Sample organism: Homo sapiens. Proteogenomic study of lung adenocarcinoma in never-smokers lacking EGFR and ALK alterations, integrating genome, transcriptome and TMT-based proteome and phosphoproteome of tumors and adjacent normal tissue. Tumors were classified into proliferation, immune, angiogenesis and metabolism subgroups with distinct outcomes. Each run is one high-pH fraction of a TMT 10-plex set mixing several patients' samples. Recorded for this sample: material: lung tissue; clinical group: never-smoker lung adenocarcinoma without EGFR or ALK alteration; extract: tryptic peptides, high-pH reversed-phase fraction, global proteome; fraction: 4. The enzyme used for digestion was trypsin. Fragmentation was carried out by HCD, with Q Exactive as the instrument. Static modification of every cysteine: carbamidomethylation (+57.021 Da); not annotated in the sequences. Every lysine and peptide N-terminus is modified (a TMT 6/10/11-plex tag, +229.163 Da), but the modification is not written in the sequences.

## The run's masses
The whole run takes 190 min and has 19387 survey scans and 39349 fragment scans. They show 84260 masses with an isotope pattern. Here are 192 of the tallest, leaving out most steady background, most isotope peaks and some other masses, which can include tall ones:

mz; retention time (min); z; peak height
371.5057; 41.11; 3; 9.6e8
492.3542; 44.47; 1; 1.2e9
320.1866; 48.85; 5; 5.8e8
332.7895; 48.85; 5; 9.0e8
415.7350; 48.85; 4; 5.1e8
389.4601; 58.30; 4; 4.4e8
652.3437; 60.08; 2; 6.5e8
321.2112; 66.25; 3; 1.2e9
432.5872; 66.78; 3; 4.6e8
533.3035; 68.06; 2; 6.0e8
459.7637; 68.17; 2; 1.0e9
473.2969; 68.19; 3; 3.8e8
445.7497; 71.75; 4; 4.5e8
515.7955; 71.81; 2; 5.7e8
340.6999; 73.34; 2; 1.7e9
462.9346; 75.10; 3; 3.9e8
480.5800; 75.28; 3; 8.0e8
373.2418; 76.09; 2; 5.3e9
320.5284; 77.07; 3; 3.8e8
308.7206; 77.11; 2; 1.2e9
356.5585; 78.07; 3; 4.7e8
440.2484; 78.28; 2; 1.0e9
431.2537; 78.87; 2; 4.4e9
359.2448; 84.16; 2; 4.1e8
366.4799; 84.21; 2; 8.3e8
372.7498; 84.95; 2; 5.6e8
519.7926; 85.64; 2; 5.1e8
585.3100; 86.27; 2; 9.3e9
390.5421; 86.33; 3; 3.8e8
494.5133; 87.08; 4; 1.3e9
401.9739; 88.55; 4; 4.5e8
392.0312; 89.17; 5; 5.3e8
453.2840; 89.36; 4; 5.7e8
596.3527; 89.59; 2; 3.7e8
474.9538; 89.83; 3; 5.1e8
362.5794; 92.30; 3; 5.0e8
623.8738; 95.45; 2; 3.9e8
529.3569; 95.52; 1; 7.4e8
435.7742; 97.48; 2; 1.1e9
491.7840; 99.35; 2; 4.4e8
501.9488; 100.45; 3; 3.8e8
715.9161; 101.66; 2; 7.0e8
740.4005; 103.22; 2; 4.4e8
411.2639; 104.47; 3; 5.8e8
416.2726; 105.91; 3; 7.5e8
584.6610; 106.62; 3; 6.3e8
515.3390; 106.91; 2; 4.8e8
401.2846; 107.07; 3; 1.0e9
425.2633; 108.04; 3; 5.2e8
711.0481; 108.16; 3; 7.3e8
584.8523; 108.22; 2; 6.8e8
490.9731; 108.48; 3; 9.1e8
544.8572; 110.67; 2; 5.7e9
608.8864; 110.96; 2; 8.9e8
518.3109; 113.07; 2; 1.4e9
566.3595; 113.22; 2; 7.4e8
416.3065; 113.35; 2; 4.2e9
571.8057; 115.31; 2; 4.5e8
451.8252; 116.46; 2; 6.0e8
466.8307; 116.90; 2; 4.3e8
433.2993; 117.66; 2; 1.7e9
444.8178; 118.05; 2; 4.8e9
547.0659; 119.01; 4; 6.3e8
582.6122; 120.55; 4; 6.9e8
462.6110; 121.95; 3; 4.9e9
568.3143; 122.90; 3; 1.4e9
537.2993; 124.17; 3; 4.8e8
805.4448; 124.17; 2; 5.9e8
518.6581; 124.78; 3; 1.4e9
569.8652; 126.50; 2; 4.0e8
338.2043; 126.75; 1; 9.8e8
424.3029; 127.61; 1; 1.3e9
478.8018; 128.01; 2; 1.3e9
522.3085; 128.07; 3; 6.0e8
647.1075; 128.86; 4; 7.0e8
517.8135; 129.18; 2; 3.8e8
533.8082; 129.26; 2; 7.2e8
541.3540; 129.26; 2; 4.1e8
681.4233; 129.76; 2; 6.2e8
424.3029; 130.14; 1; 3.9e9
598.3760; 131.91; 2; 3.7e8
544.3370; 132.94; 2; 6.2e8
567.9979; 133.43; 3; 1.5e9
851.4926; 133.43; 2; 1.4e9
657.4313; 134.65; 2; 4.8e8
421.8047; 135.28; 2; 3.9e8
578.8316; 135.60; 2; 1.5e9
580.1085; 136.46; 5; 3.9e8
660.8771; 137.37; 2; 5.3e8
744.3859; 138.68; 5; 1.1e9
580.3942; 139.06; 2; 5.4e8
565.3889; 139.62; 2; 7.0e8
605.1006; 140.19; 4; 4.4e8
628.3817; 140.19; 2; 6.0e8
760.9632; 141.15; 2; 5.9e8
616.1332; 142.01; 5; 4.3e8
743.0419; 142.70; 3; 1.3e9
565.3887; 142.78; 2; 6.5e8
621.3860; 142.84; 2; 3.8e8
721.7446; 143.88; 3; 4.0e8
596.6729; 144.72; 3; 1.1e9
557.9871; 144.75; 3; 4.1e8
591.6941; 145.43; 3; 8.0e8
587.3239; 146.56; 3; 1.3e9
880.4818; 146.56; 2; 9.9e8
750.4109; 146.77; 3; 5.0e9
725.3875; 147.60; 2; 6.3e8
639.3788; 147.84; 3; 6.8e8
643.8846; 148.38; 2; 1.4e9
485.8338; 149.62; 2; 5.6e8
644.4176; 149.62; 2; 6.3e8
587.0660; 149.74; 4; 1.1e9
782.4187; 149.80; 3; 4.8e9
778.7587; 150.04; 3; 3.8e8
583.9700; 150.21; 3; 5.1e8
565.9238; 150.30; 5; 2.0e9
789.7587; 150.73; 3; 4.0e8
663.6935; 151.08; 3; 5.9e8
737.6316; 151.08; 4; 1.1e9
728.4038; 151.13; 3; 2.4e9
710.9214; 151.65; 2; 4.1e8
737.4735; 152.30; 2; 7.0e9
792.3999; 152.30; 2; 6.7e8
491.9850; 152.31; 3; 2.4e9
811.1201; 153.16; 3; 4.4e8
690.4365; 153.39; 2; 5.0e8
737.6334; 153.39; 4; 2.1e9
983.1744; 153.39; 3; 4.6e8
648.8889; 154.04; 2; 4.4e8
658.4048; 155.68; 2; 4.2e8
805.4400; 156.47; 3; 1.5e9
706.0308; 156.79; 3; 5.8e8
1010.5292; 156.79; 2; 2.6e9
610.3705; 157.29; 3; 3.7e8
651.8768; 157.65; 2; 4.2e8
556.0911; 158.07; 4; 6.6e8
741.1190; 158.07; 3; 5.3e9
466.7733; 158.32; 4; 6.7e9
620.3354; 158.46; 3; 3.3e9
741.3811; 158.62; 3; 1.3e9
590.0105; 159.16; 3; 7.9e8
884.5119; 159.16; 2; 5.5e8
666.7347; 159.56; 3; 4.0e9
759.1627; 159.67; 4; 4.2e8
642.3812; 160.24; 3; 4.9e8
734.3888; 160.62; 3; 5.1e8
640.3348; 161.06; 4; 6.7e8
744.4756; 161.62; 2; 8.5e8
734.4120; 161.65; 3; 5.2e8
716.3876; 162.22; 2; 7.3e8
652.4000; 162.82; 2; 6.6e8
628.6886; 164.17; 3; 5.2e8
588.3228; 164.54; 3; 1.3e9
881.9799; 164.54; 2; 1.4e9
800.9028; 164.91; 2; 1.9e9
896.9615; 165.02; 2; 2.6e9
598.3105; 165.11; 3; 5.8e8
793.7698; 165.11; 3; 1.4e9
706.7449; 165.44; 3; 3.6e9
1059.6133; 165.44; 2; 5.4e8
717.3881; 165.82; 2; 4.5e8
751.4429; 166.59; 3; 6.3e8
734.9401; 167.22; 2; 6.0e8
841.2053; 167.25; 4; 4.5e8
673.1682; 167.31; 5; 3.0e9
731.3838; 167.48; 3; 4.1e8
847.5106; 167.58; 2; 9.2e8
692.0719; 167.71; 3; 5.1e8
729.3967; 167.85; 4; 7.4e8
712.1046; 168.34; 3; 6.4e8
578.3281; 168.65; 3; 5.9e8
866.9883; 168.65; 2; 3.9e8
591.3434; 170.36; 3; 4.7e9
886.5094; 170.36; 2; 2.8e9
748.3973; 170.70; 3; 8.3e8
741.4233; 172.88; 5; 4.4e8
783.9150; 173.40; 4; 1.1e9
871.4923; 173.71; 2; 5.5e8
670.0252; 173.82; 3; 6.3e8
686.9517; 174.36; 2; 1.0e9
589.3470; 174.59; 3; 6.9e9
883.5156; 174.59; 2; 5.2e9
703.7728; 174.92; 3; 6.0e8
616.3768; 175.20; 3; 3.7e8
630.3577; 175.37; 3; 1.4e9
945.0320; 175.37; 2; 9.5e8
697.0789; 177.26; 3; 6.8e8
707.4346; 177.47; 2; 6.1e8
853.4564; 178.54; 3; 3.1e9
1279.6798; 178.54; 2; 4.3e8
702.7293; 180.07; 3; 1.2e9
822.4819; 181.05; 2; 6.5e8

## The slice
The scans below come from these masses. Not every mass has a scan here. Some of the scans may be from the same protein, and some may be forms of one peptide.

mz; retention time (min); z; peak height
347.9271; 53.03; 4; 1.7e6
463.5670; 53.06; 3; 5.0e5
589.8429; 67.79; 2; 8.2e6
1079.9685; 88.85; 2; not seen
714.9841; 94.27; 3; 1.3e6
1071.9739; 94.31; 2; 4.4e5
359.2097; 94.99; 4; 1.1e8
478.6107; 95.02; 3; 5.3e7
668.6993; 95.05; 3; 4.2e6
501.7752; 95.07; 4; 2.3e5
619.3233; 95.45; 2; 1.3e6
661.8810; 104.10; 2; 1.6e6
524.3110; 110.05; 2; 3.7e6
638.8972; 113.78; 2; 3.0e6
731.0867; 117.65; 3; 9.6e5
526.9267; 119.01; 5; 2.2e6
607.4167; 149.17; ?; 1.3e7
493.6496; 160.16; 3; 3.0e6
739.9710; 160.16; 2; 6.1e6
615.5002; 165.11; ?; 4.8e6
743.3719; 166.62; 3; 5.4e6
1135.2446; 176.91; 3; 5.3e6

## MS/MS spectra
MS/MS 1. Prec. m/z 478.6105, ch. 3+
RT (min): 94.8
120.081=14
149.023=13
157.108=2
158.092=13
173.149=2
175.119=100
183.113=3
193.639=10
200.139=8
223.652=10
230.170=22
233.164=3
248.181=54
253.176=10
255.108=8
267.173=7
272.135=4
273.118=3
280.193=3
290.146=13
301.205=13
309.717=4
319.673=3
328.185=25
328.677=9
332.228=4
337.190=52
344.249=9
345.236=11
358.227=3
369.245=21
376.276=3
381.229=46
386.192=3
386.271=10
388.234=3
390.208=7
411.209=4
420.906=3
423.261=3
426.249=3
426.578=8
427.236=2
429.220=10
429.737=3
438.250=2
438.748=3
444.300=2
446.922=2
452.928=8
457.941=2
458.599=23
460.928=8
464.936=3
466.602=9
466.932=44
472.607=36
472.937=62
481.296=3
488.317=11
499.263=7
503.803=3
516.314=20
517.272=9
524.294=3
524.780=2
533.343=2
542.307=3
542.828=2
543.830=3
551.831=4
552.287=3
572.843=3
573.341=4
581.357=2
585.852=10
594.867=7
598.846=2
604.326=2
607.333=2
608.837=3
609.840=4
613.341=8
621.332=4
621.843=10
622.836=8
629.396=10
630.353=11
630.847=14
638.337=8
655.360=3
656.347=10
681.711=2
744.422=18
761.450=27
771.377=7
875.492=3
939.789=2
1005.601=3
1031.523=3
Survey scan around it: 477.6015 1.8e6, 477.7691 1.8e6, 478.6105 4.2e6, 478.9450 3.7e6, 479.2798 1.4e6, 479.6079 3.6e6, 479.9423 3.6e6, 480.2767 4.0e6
First choice: RFIDNLRDR - very strong, 99%
Protein: Collagen alpha-1(VI) chain (COL6A1, P12109)
Peak labels: 120.081 (imm. F) | 157.108 (y1-H2O) | 158.092 (y1-NH3) | 175.119 (y1) | 193.639 (b1(2+)) | 230.170 (intact tag) | 267.173 (b2(2+)) | 272.135 (y2-H2O) | 273.118 (y2-NH3) | 290.146 (y2) | 328.185 (y5-H2O(2+)) | 328.677 (y5-NH3(2+)) | 337.190 (y5(2+)) | 381.229 (b4(2+)) | 386.192 (y6-NH3(2+)) | 386.271 (b1) | 429.220 (y3-NH3) | 429.737 (b5-NH3(2+)) | 438.250 (b5(2+)) | 472.607 (parent-H2O(3+)) | 472.937 (parent-NH3(3+)) | 499.263 (int. DNLR) | 516.314 (b2-NH3) | 524.780 (y8(2+)) | 533.343 (b2) | 542.307 (y4-NH3) | 572.843 (b7(2+)) | 621.843 (b8-NH3(2+)) | 629.396 (b3-NH3) | 630.353 (b8(2+)) | 655.360 (y5-H2O) | 656.347 (y5-NH3) | 744.422 (b4-NH3) | 761.450 (b4) | 771.377 (y6-NH3) | 875.492 (b5) | 1031.523 (y8-NH3)

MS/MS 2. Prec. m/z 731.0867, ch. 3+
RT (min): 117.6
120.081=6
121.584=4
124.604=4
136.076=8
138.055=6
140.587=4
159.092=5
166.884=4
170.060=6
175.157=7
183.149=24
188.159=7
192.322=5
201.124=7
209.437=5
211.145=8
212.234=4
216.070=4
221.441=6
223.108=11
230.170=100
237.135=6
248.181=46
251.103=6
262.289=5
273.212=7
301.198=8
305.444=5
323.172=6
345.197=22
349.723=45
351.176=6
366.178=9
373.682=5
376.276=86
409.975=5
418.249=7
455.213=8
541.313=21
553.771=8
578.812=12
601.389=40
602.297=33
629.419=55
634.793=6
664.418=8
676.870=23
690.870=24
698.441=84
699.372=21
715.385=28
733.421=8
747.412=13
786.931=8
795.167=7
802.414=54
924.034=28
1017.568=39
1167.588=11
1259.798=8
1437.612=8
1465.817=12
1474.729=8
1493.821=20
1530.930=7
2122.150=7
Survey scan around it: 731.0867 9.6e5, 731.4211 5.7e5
First choice: DQELSPREPVLPPQK - very strong, 99%
Protein: NADH dehydrogenase [ubiquinone] 1 beta subcomplex subunit 6 (NDUFB6, O95139)
Peak labels: 183.149 (int. LP-CO) | 201.124 (int. LS) | 211.145 (int. LP) | 230.170 (intact tag) | 301.198 (y3(2+)) | 323.172 (int. PPQ) | 345.197 (b1) | 349.723 (y4(2+)) | 376.276 (y1) | 601.389 (y3) | 602.297 (b3) | 690.870 (b10(2+)) | 698.441 (y4) | 715.385 (b4) | 747.412 (b11(2+)) | 786.931 (b12-H2O(2+)) | 802.414 (b5) | 924.034 (y14(2+)) | 1167.588 (b8-NH3) | 1465.817 (a11) | 1493.821 (b11)

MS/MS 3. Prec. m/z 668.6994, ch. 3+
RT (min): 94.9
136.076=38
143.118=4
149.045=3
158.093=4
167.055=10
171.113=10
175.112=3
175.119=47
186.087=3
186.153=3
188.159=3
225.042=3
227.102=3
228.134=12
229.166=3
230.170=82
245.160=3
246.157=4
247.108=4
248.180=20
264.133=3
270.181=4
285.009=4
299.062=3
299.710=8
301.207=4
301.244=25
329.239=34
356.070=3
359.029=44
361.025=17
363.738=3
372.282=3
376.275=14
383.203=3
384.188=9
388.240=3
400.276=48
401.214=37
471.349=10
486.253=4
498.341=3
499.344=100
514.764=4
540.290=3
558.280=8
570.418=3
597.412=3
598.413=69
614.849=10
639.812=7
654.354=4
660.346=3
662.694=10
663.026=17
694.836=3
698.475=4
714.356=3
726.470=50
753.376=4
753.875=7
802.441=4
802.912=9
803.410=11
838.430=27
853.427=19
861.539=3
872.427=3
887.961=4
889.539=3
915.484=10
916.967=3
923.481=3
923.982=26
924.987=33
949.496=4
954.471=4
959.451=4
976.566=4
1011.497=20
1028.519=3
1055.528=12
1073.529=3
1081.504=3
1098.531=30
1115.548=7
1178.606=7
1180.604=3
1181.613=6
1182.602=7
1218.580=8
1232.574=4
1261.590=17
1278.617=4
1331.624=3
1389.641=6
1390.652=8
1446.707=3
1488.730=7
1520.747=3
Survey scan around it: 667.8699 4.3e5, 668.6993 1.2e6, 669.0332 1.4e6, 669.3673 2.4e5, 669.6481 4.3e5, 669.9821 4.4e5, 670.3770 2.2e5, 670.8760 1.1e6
First choice: VAVVQYSGTGQQRPER - very strong, 99%
Protein: Collagen alpha-1(VI) chain (COL6A1, P12109)
Peak labels: 136.076 (imm. Y) | 143.118 (int. AV-CO) | 158.093 (y1-NH3) | 171.113 (int. AV) | 175.119 (y1) | 186.087 (int. GQ) | 227.102 (int. PE) | 228.134 (int. VQ) | 230.170 (intact tag) | 270.181 (int. AVV) | 301.244 (a1) | 329.239 (b1) | 372.282 (a2) | 383.203 (y3-H2O) | 384.188 (y3-NH3) | 400.276 (b2) | 401.214 (y3) | 471.349 (a3) | 486.253 (y8(2+)) | 499.344 (b3) | 514.764 (y9(2+)) | 540.290 (y4-NH3) | 558.280 (y10(2+)) | 570.418 (a4) | 598.413 (b4) | 639.812 (y11(2+)) | 662.694 (parent-H2O(3+)) | 663.026 (parent-NH3(3+)) | 694.836 (y12-H2O(2+)) | 698.475 (a5) | 726.470 (b5) | 753.376 (y13(2+)) | 753.875 (y13(2+) iso1) | 802.441 (b13(2+)) | 802.912 (y14(2+)) | 803.410 (y14(2+) iso1) | 838.430 (y15(2+)) | 853.427 (y7-NH3) | 861.539 (a6) | 889.539 (b6) | 915.484 (b15(2+)) | 954.471 (y8-NH3) | 976.566 (b7) | 1011.497 (y9-NH3) | 1028.519 (y9) | 1098.531 (y10-NH3) | 1115.548 (y10) | 1261.590 (y11-NH3) | 1278.617 (y11) | 1389.641 (y12-NH3) | 1390.652 (y12-NH3 iso1) | 1488.730 (y13-NH3)

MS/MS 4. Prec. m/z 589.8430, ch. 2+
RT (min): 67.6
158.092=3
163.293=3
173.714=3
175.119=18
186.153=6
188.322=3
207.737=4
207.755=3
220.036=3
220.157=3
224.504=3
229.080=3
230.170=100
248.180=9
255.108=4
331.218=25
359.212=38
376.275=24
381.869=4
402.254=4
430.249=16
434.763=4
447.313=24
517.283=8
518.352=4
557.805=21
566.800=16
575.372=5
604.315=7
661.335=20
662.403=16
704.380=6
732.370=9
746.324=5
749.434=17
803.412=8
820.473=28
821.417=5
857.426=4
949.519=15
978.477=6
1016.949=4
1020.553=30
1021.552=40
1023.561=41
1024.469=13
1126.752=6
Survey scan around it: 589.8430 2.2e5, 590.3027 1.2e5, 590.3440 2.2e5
First choice: EASSGAAK - very strong, 99%
Protein: Collagen alpha-1(VI) chain (COL6A1, P12109)
Peak labels: 230.170 (intact tag) | 331.218 (a1) | 359.212 (b1) | 376.275 (y1) | 402.254 (a2) | 430.249 (b2) | 447.313 (y2) | 517.283 (b3) | 518.352 (y3) | 575.372 (y4) | 604.315 (b4) | 661.335 (b5) | 662.403 (y5) | 704.380 (a6) | 732.370 (b6) | 749.434 (y6) | 803.412 (b7) | 820.473 (y7)

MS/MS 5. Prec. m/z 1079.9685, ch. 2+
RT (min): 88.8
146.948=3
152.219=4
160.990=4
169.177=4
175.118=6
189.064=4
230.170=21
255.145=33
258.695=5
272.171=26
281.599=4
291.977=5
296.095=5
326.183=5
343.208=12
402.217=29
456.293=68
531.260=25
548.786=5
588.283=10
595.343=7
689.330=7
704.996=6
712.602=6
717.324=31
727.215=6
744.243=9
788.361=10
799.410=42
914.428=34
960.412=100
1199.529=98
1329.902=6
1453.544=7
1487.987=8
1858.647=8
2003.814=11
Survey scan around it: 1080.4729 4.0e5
First choice: GDEGEAGDP[+15.9949]GDDNNDIAPR - moderate, 70%
Protein: Collagen alpha-1(VI) chain (COL6A1, P12109), if the peptide is right
Peak labels: 175.118 (y1) | 230.170 (intact tag) | 255.145 (y2-NH3) | 272.171 (y2) | 326.183 (y3-NH3) | 343.208 (y3) | 402.217 (b2) | 456.293 (y4) | 531.260 (b3) | 588.283 (b4) | 689.330 (a5) | 717.324 (b5) | 788.361 (b6) | 799.410 (y7) | 914.428 (y8) | 960.412 (b8) | 1199.529 (y11)

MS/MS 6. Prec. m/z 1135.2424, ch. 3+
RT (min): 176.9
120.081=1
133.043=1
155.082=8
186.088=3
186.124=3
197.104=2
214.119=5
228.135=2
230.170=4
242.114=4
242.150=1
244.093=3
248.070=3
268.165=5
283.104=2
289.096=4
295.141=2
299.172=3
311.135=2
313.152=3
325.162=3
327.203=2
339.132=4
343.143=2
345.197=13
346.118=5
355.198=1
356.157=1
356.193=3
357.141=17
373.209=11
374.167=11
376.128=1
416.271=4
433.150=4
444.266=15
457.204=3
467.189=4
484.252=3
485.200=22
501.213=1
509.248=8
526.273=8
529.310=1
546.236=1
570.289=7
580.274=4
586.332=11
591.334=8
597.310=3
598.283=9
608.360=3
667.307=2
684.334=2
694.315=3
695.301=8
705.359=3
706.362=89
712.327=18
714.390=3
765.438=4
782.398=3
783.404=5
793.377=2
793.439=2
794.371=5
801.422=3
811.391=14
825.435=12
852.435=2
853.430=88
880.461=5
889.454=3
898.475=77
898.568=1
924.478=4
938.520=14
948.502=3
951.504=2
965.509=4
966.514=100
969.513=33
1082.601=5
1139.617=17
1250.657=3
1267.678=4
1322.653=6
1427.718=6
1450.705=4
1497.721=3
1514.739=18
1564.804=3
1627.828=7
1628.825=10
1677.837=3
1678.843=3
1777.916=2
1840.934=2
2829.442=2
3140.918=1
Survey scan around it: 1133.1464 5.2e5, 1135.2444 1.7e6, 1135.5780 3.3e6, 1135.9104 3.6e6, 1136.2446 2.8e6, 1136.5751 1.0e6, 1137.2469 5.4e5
First choice: DVFDFIPGSDQLNVISCQGLAPSQGRPGLS - very strong, 99%
Protein: Collagen alpha-1(VI) chain (COL6A1, P12109)
Peak labels: 120.081 (imm. F) | 133.043 (imm. C(cam)) | 155.082 (int. PG) | 186.088 (int. QG) | 186.124 (int. NV-CO) | 214.119 (int. NV) | 228.135 (int. LN) | 230.170 (intact tag) | 242.114 (int. PGS) | 242.150 (int. QL) | 244.093 (int. DQ) | 248.070 (int. SC) | 268.165 (int. IPG) | 289.096 (int. CQ) | 295.141 (int. PSQ-H2O) | 299.172 (int. QGL) | 313.152 (int. PSQ) | 327.203 (int. LNV) | 345.197 (b1) | 346.118 (int. CQG) | 355.198 (y4-H2O) | 356.193 (int. QLN) | 357.141 (int. PGSD) | 373.209 (y4) | 376.128 (int. SCQ) | 416.271 (a2) | 433.150 (int. SCQG) | 444.266 (b2) | 485.200 (int. PGSDQ) | 526.273 (int. PSQGR) | 529.310 (y5) | 586.332 (y6) | 591.334 (b3) | 598.283 (int. PGSDQL) | 705.359 (y14-H2O(2+)) | 706.362 (b4) | 714.390 (y7) | 801.422 (y8) | 825.435 (a5) | 853.430 (b5) | 880.461 (y9-H2O) | 898.475 (y9) | 938.520 (a6) | 948.502 (b6-H2O) | 951.504 (y10-H2O) | 966.514 (b6) | 969.513 (y10) | 1082.601 (y11) | 1139.617 (y12) | 1250.657 (y13-NH3) | 1267.678 (y13) | 1322.653 (b10) | 1427.718 (y14) | 1450.705 (b11) | 1497.721 (y15-NH3) | 1514.739 (y15) | 1627.828 (y16) | 1628.825 (y16 iso1) | 1677.837 (b13) | 1678.843 (b13 iso1) | 1840.934 (y18)

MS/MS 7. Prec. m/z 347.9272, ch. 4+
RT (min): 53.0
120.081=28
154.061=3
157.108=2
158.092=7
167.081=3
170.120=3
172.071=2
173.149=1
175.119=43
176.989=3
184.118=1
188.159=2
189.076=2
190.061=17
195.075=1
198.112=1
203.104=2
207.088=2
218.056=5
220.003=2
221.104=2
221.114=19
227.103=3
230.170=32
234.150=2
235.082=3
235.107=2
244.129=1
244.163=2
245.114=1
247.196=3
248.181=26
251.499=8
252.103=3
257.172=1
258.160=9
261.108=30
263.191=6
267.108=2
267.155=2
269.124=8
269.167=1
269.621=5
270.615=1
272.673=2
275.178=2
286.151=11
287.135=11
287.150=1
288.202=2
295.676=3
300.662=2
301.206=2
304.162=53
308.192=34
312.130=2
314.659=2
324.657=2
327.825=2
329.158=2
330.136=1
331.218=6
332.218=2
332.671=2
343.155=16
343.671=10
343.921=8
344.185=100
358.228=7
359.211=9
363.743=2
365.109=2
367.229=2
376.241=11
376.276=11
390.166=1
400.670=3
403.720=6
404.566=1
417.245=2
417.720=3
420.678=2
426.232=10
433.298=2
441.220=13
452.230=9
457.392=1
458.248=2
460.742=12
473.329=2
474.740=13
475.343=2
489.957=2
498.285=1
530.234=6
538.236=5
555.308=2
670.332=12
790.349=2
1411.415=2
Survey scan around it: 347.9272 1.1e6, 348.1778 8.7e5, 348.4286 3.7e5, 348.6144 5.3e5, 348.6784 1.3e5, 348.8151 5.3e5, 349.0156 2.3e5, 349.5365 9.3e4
First choice: ERGDFNHER - very strong, 99%
Protein: Sodium/potassium-transporting ATPase subunit beta-1 (ATP1B1, P05026)
Peak labels: 120.081 (imm. F) | 157.108 (y1-H2O) | 158.092 (y1-NH3) | 175.119 (y1) | 221.114 (y3(2+)) | 230.170 (intact tag) | 258.160 (b2(2+)) | 267.108 (int. HE) | 269.621 (y4-NH3(2+)) | 286.151 (y2-H2O) | 287.135 (y2-NH3) | 304.162 (y2) | 329.158 (int. RGD) | 331.218 (a1) | 343.155 (y5-NH3(2+)) | 343.671 (parent-NH3(4+)) | 343.921 (parent-NH3(4+) iso1) | 344.185 (b4(2+)) | 359.211 (b1) | 400.670 (y6-NH3(2+)) | 417.720 (b5(2+)) | 441.220 (y3) | 474.740 (b6(2+)) | 498.285 (b2-NH3) | 538.236 (y4-NH3) | 555.308 (b3-NH3) | 670.332 (b4-NH3)

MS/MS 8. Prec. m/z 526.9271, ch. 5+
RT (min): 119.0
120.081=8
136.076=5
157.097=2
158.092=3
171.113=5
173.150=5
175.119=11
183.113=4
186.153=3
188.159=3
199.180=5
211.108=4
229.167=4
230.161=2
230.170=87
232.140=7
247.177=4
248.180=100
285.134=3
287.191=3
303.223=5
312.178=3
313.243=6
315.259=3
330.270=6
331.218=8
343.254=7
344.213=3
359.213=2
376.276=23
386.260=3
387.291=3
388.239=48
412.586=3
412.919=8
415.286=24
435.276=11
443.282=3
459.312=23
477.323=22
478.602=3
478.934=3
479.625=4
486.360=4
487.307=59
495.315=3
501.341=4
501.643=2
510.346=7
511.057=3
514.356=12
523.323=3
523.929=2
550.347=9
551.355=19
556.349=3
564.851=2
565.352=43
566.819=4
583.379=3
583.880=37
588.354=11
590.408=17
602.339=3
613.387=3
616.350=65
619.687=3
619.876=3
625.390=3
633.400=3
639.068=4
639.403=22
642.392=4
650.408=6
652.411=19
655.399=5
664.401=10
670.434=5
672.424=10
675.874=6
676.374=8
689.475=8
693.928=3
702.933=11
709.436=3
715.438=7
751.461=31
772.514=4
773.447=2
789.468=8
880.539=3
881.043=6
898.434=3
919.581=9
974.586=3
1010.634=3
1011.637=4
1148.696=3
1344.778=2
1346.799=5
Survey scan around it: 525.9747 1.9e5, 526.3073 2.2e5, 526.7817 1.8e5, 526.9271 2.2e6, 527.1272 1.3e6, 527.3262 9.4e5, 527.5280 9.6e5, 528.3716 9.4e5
First choice: none found

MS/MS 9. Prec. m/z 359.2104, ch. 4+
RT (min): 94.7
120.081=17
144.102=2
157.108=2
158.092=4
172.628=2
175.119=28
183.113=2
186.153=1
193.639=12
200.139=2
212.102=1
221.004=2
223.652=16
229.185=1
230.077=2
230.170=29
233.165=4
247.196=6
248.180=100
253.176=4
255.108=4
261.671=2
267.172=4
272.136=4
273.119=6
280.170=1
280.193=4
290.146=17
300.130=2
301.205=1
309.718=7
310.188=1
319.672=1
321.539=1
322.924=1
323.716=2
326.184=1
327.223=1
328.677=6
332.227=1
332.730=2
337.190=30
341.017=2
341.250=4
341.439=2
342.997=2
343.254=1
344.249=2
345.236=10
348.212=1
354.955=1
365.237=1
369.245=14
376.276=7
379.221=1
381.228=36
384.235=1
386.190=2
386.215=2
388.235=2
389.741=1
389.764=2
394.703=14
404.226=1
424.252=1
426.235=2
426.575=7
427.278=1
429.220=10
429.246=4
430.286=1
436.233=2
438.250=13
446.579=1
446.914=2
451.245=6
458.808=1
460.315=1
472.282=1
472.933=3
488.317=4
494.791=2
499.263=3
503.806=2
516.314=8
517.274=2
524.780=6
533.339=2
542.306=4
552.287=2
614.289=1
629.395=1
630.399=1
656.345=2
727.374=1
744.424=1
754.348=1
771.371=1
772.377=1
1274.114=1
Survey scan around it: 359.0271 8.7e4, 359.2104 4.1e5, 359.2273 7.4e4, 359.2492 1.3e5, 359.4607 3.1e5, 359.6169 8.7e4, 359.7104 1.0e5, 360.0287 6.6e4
The same neutral mass as scan 1, at another charge and at about the same time. Recurring here: that scan's b2, b2(2+), b4(2+), b5(2+), y1, y2, y5(2+) and y8(2+).
First choice: RFIDNLRDR - very strong, 99%
Protein: Collagen alpha-1(VI) chain (COL6A1, P12109)
Peak labels: 120.081 (imm. F) | 157.108 (y1-H2O) | 158.092 (y1-NH3) | 175.119 (y1) | 193.639 (b1(2+)) | 230.077 (int. DN) | 230.170 (intact tag) | 267.172 (b2(2+)) | 272.136 (y2-H2O) | 273.119 (y2-NH3) | 280.170 (y4(2+)) | 290.146 (y2) | 323.716 (b3(2+)) | 328.677 (y5-NH3(2+)) | 337.190 (y5(2+)) | 354.955 (parent-NH3(4+)) | 381.228 (b4(2+)) | 384.235 (int. NLR) | 386.190 (y6-NH3(2+)) | 394.703 (y6(2+)) | 429.220 (y3-NH3) | 429.246 (b5-H2O(2+)) | 438.250 (b5(2+)) | 451.245 (y7(2+)) | 494.791 (b6(2+)) | 499.263 (int. DNLR) | 516.314 (b2-NH3) | 524.780 (y8(2+)) | 533.339 (b2) | 542.306 (y4-NH3) | 629.395 (b3-NH3) | 656.345 (y5-NH3) | 744.424 (b4-NH3) | 771.371 (y6-NH3)

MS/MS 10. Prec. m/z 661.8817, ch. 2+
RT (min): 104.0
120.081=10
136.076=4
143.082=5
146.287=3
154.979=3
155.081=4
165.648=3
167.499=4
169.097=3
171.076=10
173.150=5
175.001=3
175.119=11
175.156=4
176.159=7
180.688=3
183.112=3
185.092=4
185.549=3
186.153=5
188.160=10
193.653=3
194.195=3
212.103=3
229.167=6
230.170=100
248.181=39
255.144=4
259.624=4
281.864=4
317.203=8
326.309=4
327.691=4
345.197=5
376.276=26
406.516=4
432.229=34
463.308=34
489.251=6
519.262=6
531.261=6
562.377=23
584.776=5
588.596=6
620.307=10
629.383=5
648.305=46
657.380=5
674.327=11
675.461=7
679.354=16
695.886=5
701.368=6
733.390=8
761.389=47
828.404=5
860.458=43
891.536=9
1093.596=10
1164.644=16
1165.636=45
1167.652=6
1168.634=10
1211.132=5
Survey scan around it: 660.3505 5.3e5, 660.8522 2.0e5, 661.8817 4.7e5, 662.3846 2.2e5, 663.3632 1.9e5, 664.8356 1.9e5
First choice: SDSELVSK - very strong, 99%
Protein: Phosphatidate phosphatase LPIN1 (LPIN1, Q14693)
Peak labels: 230.170 (intact tag) | 317.203 (b1) | 376.276 (y1) | 432.229 (b2) | 463.308 (y2) | 519.262 (b3) | 562.377 (y3) | 620.307 (a4) | 648.305 (b4) | 675.461 (y4) | 733.390 (a5) | 761.389 (b5) | 860.458 (b6) | 891.536 (y6)

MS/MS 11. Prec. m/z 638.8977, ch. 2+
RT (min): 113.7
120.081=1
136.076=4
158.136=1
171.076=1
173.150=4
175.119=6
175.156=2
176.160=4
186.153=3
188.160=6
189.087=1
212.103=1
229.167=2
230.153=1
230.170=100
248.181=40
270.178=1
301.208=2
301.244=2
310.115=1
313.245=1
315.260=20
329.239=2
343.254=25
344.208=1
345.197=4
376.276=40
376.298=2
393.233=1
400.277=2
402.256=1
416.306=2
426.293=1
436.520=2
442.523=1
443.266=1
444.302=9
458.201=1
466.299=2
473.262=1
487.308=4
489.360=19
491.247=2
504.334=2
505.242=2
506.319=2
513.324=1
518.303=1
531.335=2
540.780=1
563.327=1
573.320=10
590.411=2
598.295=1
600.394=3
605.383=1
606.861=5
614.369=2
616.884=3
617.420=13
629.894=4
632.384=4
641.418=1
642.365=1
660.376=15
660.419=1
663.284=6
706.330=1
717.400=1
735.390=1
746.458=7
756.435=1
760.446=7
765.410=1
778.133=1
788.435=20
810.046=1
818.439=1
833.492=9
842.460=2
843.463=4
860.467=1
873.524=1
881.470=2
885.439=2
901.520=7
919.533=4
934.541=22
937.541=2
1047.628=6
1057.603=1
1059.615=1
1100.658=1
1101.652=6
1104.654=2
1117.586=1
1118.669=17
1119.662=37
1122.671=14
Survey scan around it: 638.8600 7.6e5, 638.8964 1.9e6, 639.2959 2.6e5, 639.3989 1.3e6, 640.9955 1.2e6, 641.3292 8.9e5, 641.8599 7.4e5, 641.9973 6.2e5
First choice: LTSEQLK - very strong, 99%
Protein: Phosphatidate phosphatase LPIN1 (LPIN1, Q14693)
Peak labels: 230.170 (intact tag) | 315.260 (a1) | 343.254 (b1) | 376.276 (y1) | 416.306 (a2) | 426.293 (b2-H2O) | 444.302 (b2) | 489.360 (y2) | 513.324 (b3-H2O) | 531.335 (b3) | 600.394 (y3-NH3) | 617.420 (y3) | 629.894 (parent-H2O(2+)) | 632.384 (a4) | 642.365 (b4-H2O) | 660.376 (b4) | 746.458 (y4) | 788.435 (b5) | 833.492 (y5) | 873.524 (a6) | 901.520 (b6) | 934.541 (y6)

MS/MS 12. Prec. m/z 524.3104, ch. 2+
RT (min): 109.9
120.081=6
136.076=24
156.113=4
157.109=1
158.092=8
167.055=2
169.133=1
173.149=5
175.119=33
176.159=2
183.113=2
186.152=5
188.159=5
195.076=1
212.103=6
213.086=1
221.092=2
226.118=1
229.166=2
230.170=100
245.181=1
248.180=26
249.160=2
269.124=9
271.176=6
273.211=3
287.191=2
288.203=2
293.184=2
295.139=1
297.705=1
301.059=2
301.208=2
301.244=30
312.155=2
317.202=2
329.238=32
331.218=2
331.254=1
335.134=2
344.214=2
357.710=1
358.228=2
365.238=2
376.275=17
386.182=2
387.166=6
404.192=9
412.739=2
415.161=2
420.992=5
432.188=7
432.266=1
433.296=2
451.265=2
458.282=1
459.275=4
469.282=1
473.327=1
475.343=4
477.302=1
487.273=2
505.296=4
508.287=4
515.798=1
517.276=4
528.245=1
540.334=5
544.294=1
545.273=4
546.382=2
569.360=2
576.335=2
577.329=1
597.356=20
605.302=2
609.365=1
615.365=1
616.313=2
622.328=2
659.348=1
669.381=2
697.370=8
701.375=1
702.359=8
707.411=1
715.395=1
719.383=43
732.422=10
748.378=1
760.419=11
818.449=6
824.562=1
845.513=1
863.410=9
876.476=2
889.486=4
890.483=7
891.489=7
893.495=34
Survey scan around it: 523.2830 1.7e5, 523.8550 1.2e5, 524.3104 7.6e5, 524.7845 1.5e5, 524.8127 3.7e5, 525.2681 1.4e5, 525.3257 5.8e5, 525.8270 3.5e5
First choice: VPNGYLR - very strong, 99%
Protein: Tartrate-resistant acid phosphatase type 5 (ACP5, P13686)
Peak labels: 136.076 (imm. Y) | 157.109 (y1-H2O) | 158.092 (y1-NH3) | 175.119 (y1) | 230.170 (intact tag) | 269.124 (int. PNG) | 271.176 (y2-NH3) | 288.203 (y2) | 301.244 (a1) | 329.238 (b1) | 335.134 (int. NGY) | 432.188 (int. PNGY) | 451.265 (y3) | 508.287 (y4) | 515.798 (parent-NH3(2+)) | 540.334 (b3) | 545.273 (int. PNGYL) | 569.360 (a4) | 597.356 (b4) | 605.302 (y5-NH3) | 622.328 (y5) | 702.359 (y6-NH3) | 719.383 (y6) | 732.422 (a5) | 760.419 (b5)

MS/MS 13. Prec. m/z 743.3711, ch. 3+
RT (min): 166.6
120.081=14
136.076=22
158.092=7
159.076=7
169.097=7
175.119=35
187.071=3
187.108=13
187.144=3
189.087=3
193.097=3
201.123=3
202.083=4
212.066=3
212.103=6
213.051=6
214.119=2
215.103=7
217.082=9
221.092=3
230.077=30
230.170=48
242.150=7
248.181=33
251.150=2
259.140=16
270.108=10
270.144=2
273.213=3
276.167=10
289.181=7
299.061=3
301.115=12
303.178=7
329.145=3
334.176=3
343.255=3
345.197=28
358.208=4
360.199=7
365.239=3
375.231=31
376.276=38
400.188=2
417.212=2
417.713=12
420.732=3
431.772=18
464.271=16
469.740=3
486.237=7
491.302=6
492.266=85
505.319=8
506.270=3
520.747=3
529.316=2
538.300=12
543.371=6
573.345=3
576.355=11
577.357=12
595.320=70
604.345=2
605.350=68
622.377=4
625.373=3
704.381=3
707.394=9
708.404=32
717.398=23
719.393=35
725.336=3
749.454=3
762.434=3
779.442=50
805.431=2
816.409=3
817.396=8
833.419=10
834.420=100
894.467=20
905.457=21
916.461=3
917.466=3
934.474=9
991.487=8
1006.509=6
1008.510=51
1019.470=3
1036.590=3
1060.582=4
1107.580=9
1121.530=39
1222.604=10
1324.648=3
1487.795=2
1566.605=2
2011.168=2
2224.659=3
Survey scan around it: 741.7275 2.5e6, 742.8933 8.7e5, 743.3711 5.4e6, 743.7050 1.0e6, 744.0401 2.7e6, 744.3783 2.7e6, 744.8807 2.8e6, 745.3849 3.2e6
First choice: DFINDATDVNDALGYVTR - very strong, 99%
Protein: Collagen alpha-1(VI) chain (COL6A1, P12109)
Peak labels: 120.081 (imm. F) | 136.076 (imm. Y) | 158.092 (y1-NH3) | 159.076 (int. DA-CO) | 175.119 (y1) | 187.071 (int. DA) | 187.108 (int. DV-CO) | 189.087 (int. TD-CO) | 193.097 (int. GY-CO) | 201.123 (int. VT) | 202.083 (int. ND-CO) | 214.119 (int. VN) | 215.103 (int. DV) | 217.082 (int. TD) | 221.092 (int. GY) | 230.077 (int. ND) | 230.170 (intact tag) | 242.150 (int. ALG) | 259.140 (y2-NH3) | 276.167 (y2) | 301.115 (int. NDA) | 329.145 (int. DVN) | 334.176 (int. LGY) | 345.197 (b1) | 358.208 (y3-NH3) | 375.231 (y3) | 464.271 (a2) | 492.266 (b2) | 538.300 (y4) | 577.357 (a3) | 595.320 (y5) | 605.350 (b3) | 708.404 (y6) | 719.393 (b4) | 779.442 (y7) | 816.409 (b5-H2O) | 817.396 (b5-NH3) | 834.420 (b5) | 894.467 (y8) | 905.457 (b6) | 991.487 (y9-NH3) | 1006.509 (b7) | 1008.510 (y9) | 1107.580 (y10) | 1121.530 (b8) | 1222.604 (y11)

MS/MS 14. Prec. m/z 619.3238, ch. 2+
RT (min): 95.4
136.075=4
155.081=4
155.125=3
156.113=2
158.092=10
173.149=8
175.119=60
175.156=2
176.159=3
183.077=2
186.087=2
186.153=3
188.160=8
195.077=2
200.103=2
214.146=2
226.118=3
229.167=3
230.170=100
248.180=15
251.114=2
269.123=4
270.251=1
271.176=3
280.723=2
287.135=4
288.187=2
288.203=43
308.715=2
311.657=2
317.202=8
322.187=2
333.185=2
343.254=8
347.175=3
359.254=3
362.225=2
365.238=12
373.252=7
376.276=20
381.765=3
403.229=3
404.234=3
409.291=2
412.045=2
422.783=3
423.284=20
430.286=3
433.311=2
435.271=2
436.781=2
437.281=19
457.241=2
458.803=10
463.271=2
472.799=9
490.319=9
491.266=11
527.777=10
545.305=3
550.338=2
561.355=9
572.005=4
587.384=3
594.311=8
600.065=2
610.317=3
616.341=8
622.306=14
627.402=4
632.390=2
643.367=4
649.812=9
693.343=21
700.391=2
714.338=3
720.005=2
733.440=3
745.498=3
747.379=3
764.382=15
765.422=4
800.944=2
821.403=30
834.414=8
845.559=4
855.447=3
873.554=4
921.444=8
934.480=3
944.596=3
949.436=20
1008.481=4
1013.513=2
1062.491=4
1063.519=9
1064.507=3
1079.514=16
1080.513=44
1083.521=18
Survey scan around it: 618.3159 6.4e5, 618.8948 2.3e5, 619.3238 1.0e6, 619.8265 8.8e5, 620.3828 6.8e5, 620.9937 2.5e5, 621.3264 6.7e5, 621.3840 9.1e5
First choice: SSSMAAGLER - very strong, 99%
Protein: BAR/IMD domain-containing adapter protein 2 (BAIAP2, Q9UQB8)
Peak labels: 158.092 (y1-NH3) | 175.119 (y1) | 200.103 (int. AAG) | 230.170 (intact tag) | 287.135 (y2-NH3) | 317.202 (b1) | 404.234 (b2) | 457.241 (y4-NH3) | 463.271 (a3) | 491.266 (b3) | 545.305 (y5) | 594.311 (a4) | 610.317 (parent-H2O(2+)) | 616.341 (y6) | 622.306 (b4) | 693.343 (b5) | 747.379 (y7) | 764.382 (b6) | 821.403 (b7) | 834.414 (y8) | 921.444 (y9) | 934.480 (b8) | 1063.519 (b9)

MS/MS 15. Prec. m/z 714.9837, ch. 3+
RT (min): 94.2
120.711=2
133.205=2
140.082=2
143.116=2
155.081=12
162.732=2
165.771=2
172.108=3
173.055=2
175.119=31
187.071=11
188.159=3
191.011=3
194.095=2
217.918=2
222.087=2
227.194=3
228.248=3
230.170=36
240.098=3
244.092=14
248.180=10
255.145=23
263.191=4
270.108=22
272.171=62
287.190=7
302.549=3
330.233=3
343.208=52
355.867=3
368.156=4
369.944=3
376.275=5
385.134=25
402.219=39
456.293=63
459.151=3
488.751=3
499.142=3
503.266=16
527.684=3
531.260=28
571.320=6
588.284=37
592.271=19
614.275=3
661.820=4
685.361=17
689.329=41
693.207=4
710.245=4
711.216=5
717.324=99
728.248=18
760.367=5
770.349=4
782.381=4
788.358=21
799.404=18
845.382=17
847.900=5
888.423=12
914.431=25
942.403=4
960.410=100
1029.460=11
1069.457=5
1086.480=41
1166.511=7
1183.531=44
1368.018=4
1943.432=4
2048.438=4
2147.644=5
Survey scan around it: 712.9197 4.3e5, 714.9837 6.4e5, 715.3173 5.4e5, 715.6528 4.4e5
First choice: GDEGEAGDPGDDNNDIAPR - very strong, 99%
Protein: Collagen alpha-1(VI) chain (COL6A1, P12109)
Peak labels: 155.081 (int. PG) | 172.108 (y3(2+)) | 173.055 (int. GD) | 175.119 (y1) | 187.071 (int. EG) | 230.170 (intact tag) | 244.092 (int. AGD) | 255.145 (y2-NH3) | 270.108 (int. GDP) | 272.171 (y2) | 287.190 (b1) | 343.208 (y3) | 385.134 (int. DPGD) | 402.219 (b2) | 456.293 (y4) | 503.266 (a3) | 531.260 (b3) | 571.320 (y5) | 588.284 (b4) | 592.271 (y11(2+)) | 685.361 (y6) | 689.329 (a5) | 717.324 (b5) | 760.367 (a6) | 770.349 (b6-H2O) | 782.381 (y7-NH3) | 788.358 (b6) | 799.404 (y7) | 845.382 (b7) | 914.431 (y8) | 942.403 (b8-H2O) | 960.410 (b8) | 1029.460 (y9) | 1069.457 (y10-NH3) | 1086.480 (y10) | 1166.511 (y11-NH3) | 1183.531 (y11)

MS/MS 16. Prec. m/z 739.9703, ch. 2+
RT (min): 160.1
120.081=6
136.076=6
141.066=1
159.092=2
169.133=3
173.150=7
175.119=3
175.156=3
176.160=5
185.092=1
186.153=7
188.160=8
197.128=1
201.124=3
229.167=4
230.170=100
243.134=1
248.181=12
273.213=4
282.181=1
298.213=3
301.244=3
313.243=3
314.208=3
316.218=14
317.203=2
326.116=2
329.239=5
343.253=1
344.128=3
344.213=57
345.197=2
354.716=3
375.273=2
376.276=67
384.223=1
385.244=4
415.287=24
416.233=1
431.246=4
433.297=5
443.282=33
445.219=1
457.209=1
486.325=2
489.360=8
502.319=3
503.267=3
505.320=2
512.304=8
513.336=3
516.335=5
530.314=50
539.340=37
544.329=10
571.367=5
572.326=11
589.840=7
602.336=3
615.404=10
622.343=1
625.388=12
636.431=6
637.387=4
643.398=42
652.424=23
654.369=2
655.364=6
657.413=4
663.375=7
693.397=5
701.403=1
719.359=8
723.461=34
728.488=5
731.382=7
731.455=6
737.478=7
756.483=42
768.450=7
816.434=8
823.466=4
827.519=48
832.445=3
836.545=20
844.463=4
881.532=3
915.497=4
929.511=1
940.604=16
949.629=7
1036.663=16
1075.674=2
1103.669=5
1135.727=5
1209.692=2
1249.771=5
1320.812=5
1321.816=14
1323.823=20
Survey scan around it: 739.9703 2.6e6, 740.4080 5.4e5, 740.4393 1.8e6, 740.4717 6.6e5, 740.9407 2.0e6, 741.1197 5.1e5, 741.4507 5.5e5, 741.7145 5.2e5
First choice: NVSLLALYK - very strong, 99%
Protein: Small ribosomal subunit protein uS12 (RPS23, P62266)
Peak labels: 136.076 (imm. Y) | 201.124 (int. SL) | 230.170 (intact tag) | 298.213 (int. LLA) | 314.208 (int. SLL) | 316.218 (a1) | 344.213 (b1) | 376.276 (y1) | 385.244 (int. SLLA) | 415.287 (a2) | 443.282 (b2) | 502.319 (a3) | 512.304 (b3-H2O) | 530.314 (b3) | 539.340 (y2) | 615.404 (a4) | 625.388 (b4-H2O) | 643.398 (b4) | 652.424 (y3) | 723.461 (y4) | 728.488 (a5) | 731.455 (parent-NH3(2+)) | 756.483 (b5) | 827.519 (b6) | 836.545 (y5) | 940.604 (b7) | 949.629 (y6) | 1036.663 (y7) | 1075.674 (a8) | 1103.669 (b8) | 1135.727 (y8)

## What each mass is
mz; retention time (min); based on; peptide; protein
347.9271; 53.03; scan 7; ERGDFNHER; ATP1B1
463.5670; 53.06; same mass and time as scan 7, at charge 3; ERGDFNHER; ATP1B1
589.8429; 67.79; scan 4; EASSGAAK; COL6A1
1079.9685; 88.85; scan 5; GDEGEAGDP[+15.9949]GDDNNDIAPR (uncertain); COL6A1, if the peptide is right
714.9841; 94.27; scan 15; GDEGEAGDPGDDNNDIAPR; COL6A1
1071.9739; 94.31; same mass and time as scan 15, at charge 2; GDEGEAGDPGDDNNDIAPR; COL6A1
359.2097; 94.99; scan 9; RFIDNLRDR; COL6A1
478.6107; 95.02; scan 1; RFIDNLRDR; COL6A1
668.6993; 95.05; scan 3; VAVVQYSGTGQQRPER; COL6A1
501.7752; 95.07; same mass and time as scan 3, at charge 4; VAVVQYSGTGQQRPER; COL6A1
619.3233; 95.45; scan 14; SSSMAAGLER; BAIAP2
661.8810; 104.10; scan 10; SDSELVSK; LPIN1
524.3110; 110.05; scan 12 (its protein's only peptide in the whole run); VPNGYLR; ACP5 (rests on one peptide)
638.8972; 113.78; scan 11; LTSEQLK; LPIN1
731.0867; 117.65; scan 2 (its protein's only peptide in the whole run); DQELSPREPVLPPQK; NDUFB6 (rests on one peptide)
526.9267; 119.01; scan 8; unknown; -
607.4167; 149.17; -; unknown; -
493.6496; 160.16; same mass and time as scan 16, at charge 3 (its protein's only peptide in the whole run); NVSLLALYK; RPS23 (rests on one peptide)
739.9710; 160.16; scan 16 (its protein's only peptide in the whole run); NVSLLALYK; RPS23 (rests on one peptide)
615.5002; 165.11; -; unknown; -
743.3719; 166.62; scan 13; DFINDATDVNDALGYVTR; COL6A1
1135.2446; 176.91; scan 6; DVFDFIPGSDQLNVISCQGLAPSQGRPGLS; COL6A1

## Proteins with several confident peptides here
- Scans 1, 3, 4, 6, 9, 13 and 15: 6 peptides of Collagen alpha-1(VI) chain (COL6A1, P12109). These scans cover residues 68-76, 547-565, 758-787, 873-888, 908-925 and 929-936 of its 1028 residues. Scan 5 may belong here too.
- Scans 10 and 11: 2 peptides of Phosphatidate phosphatase LPIN1 (LPIN1, Q14693). These scans cover residues 252-259 and 630-636 of its 890 residues.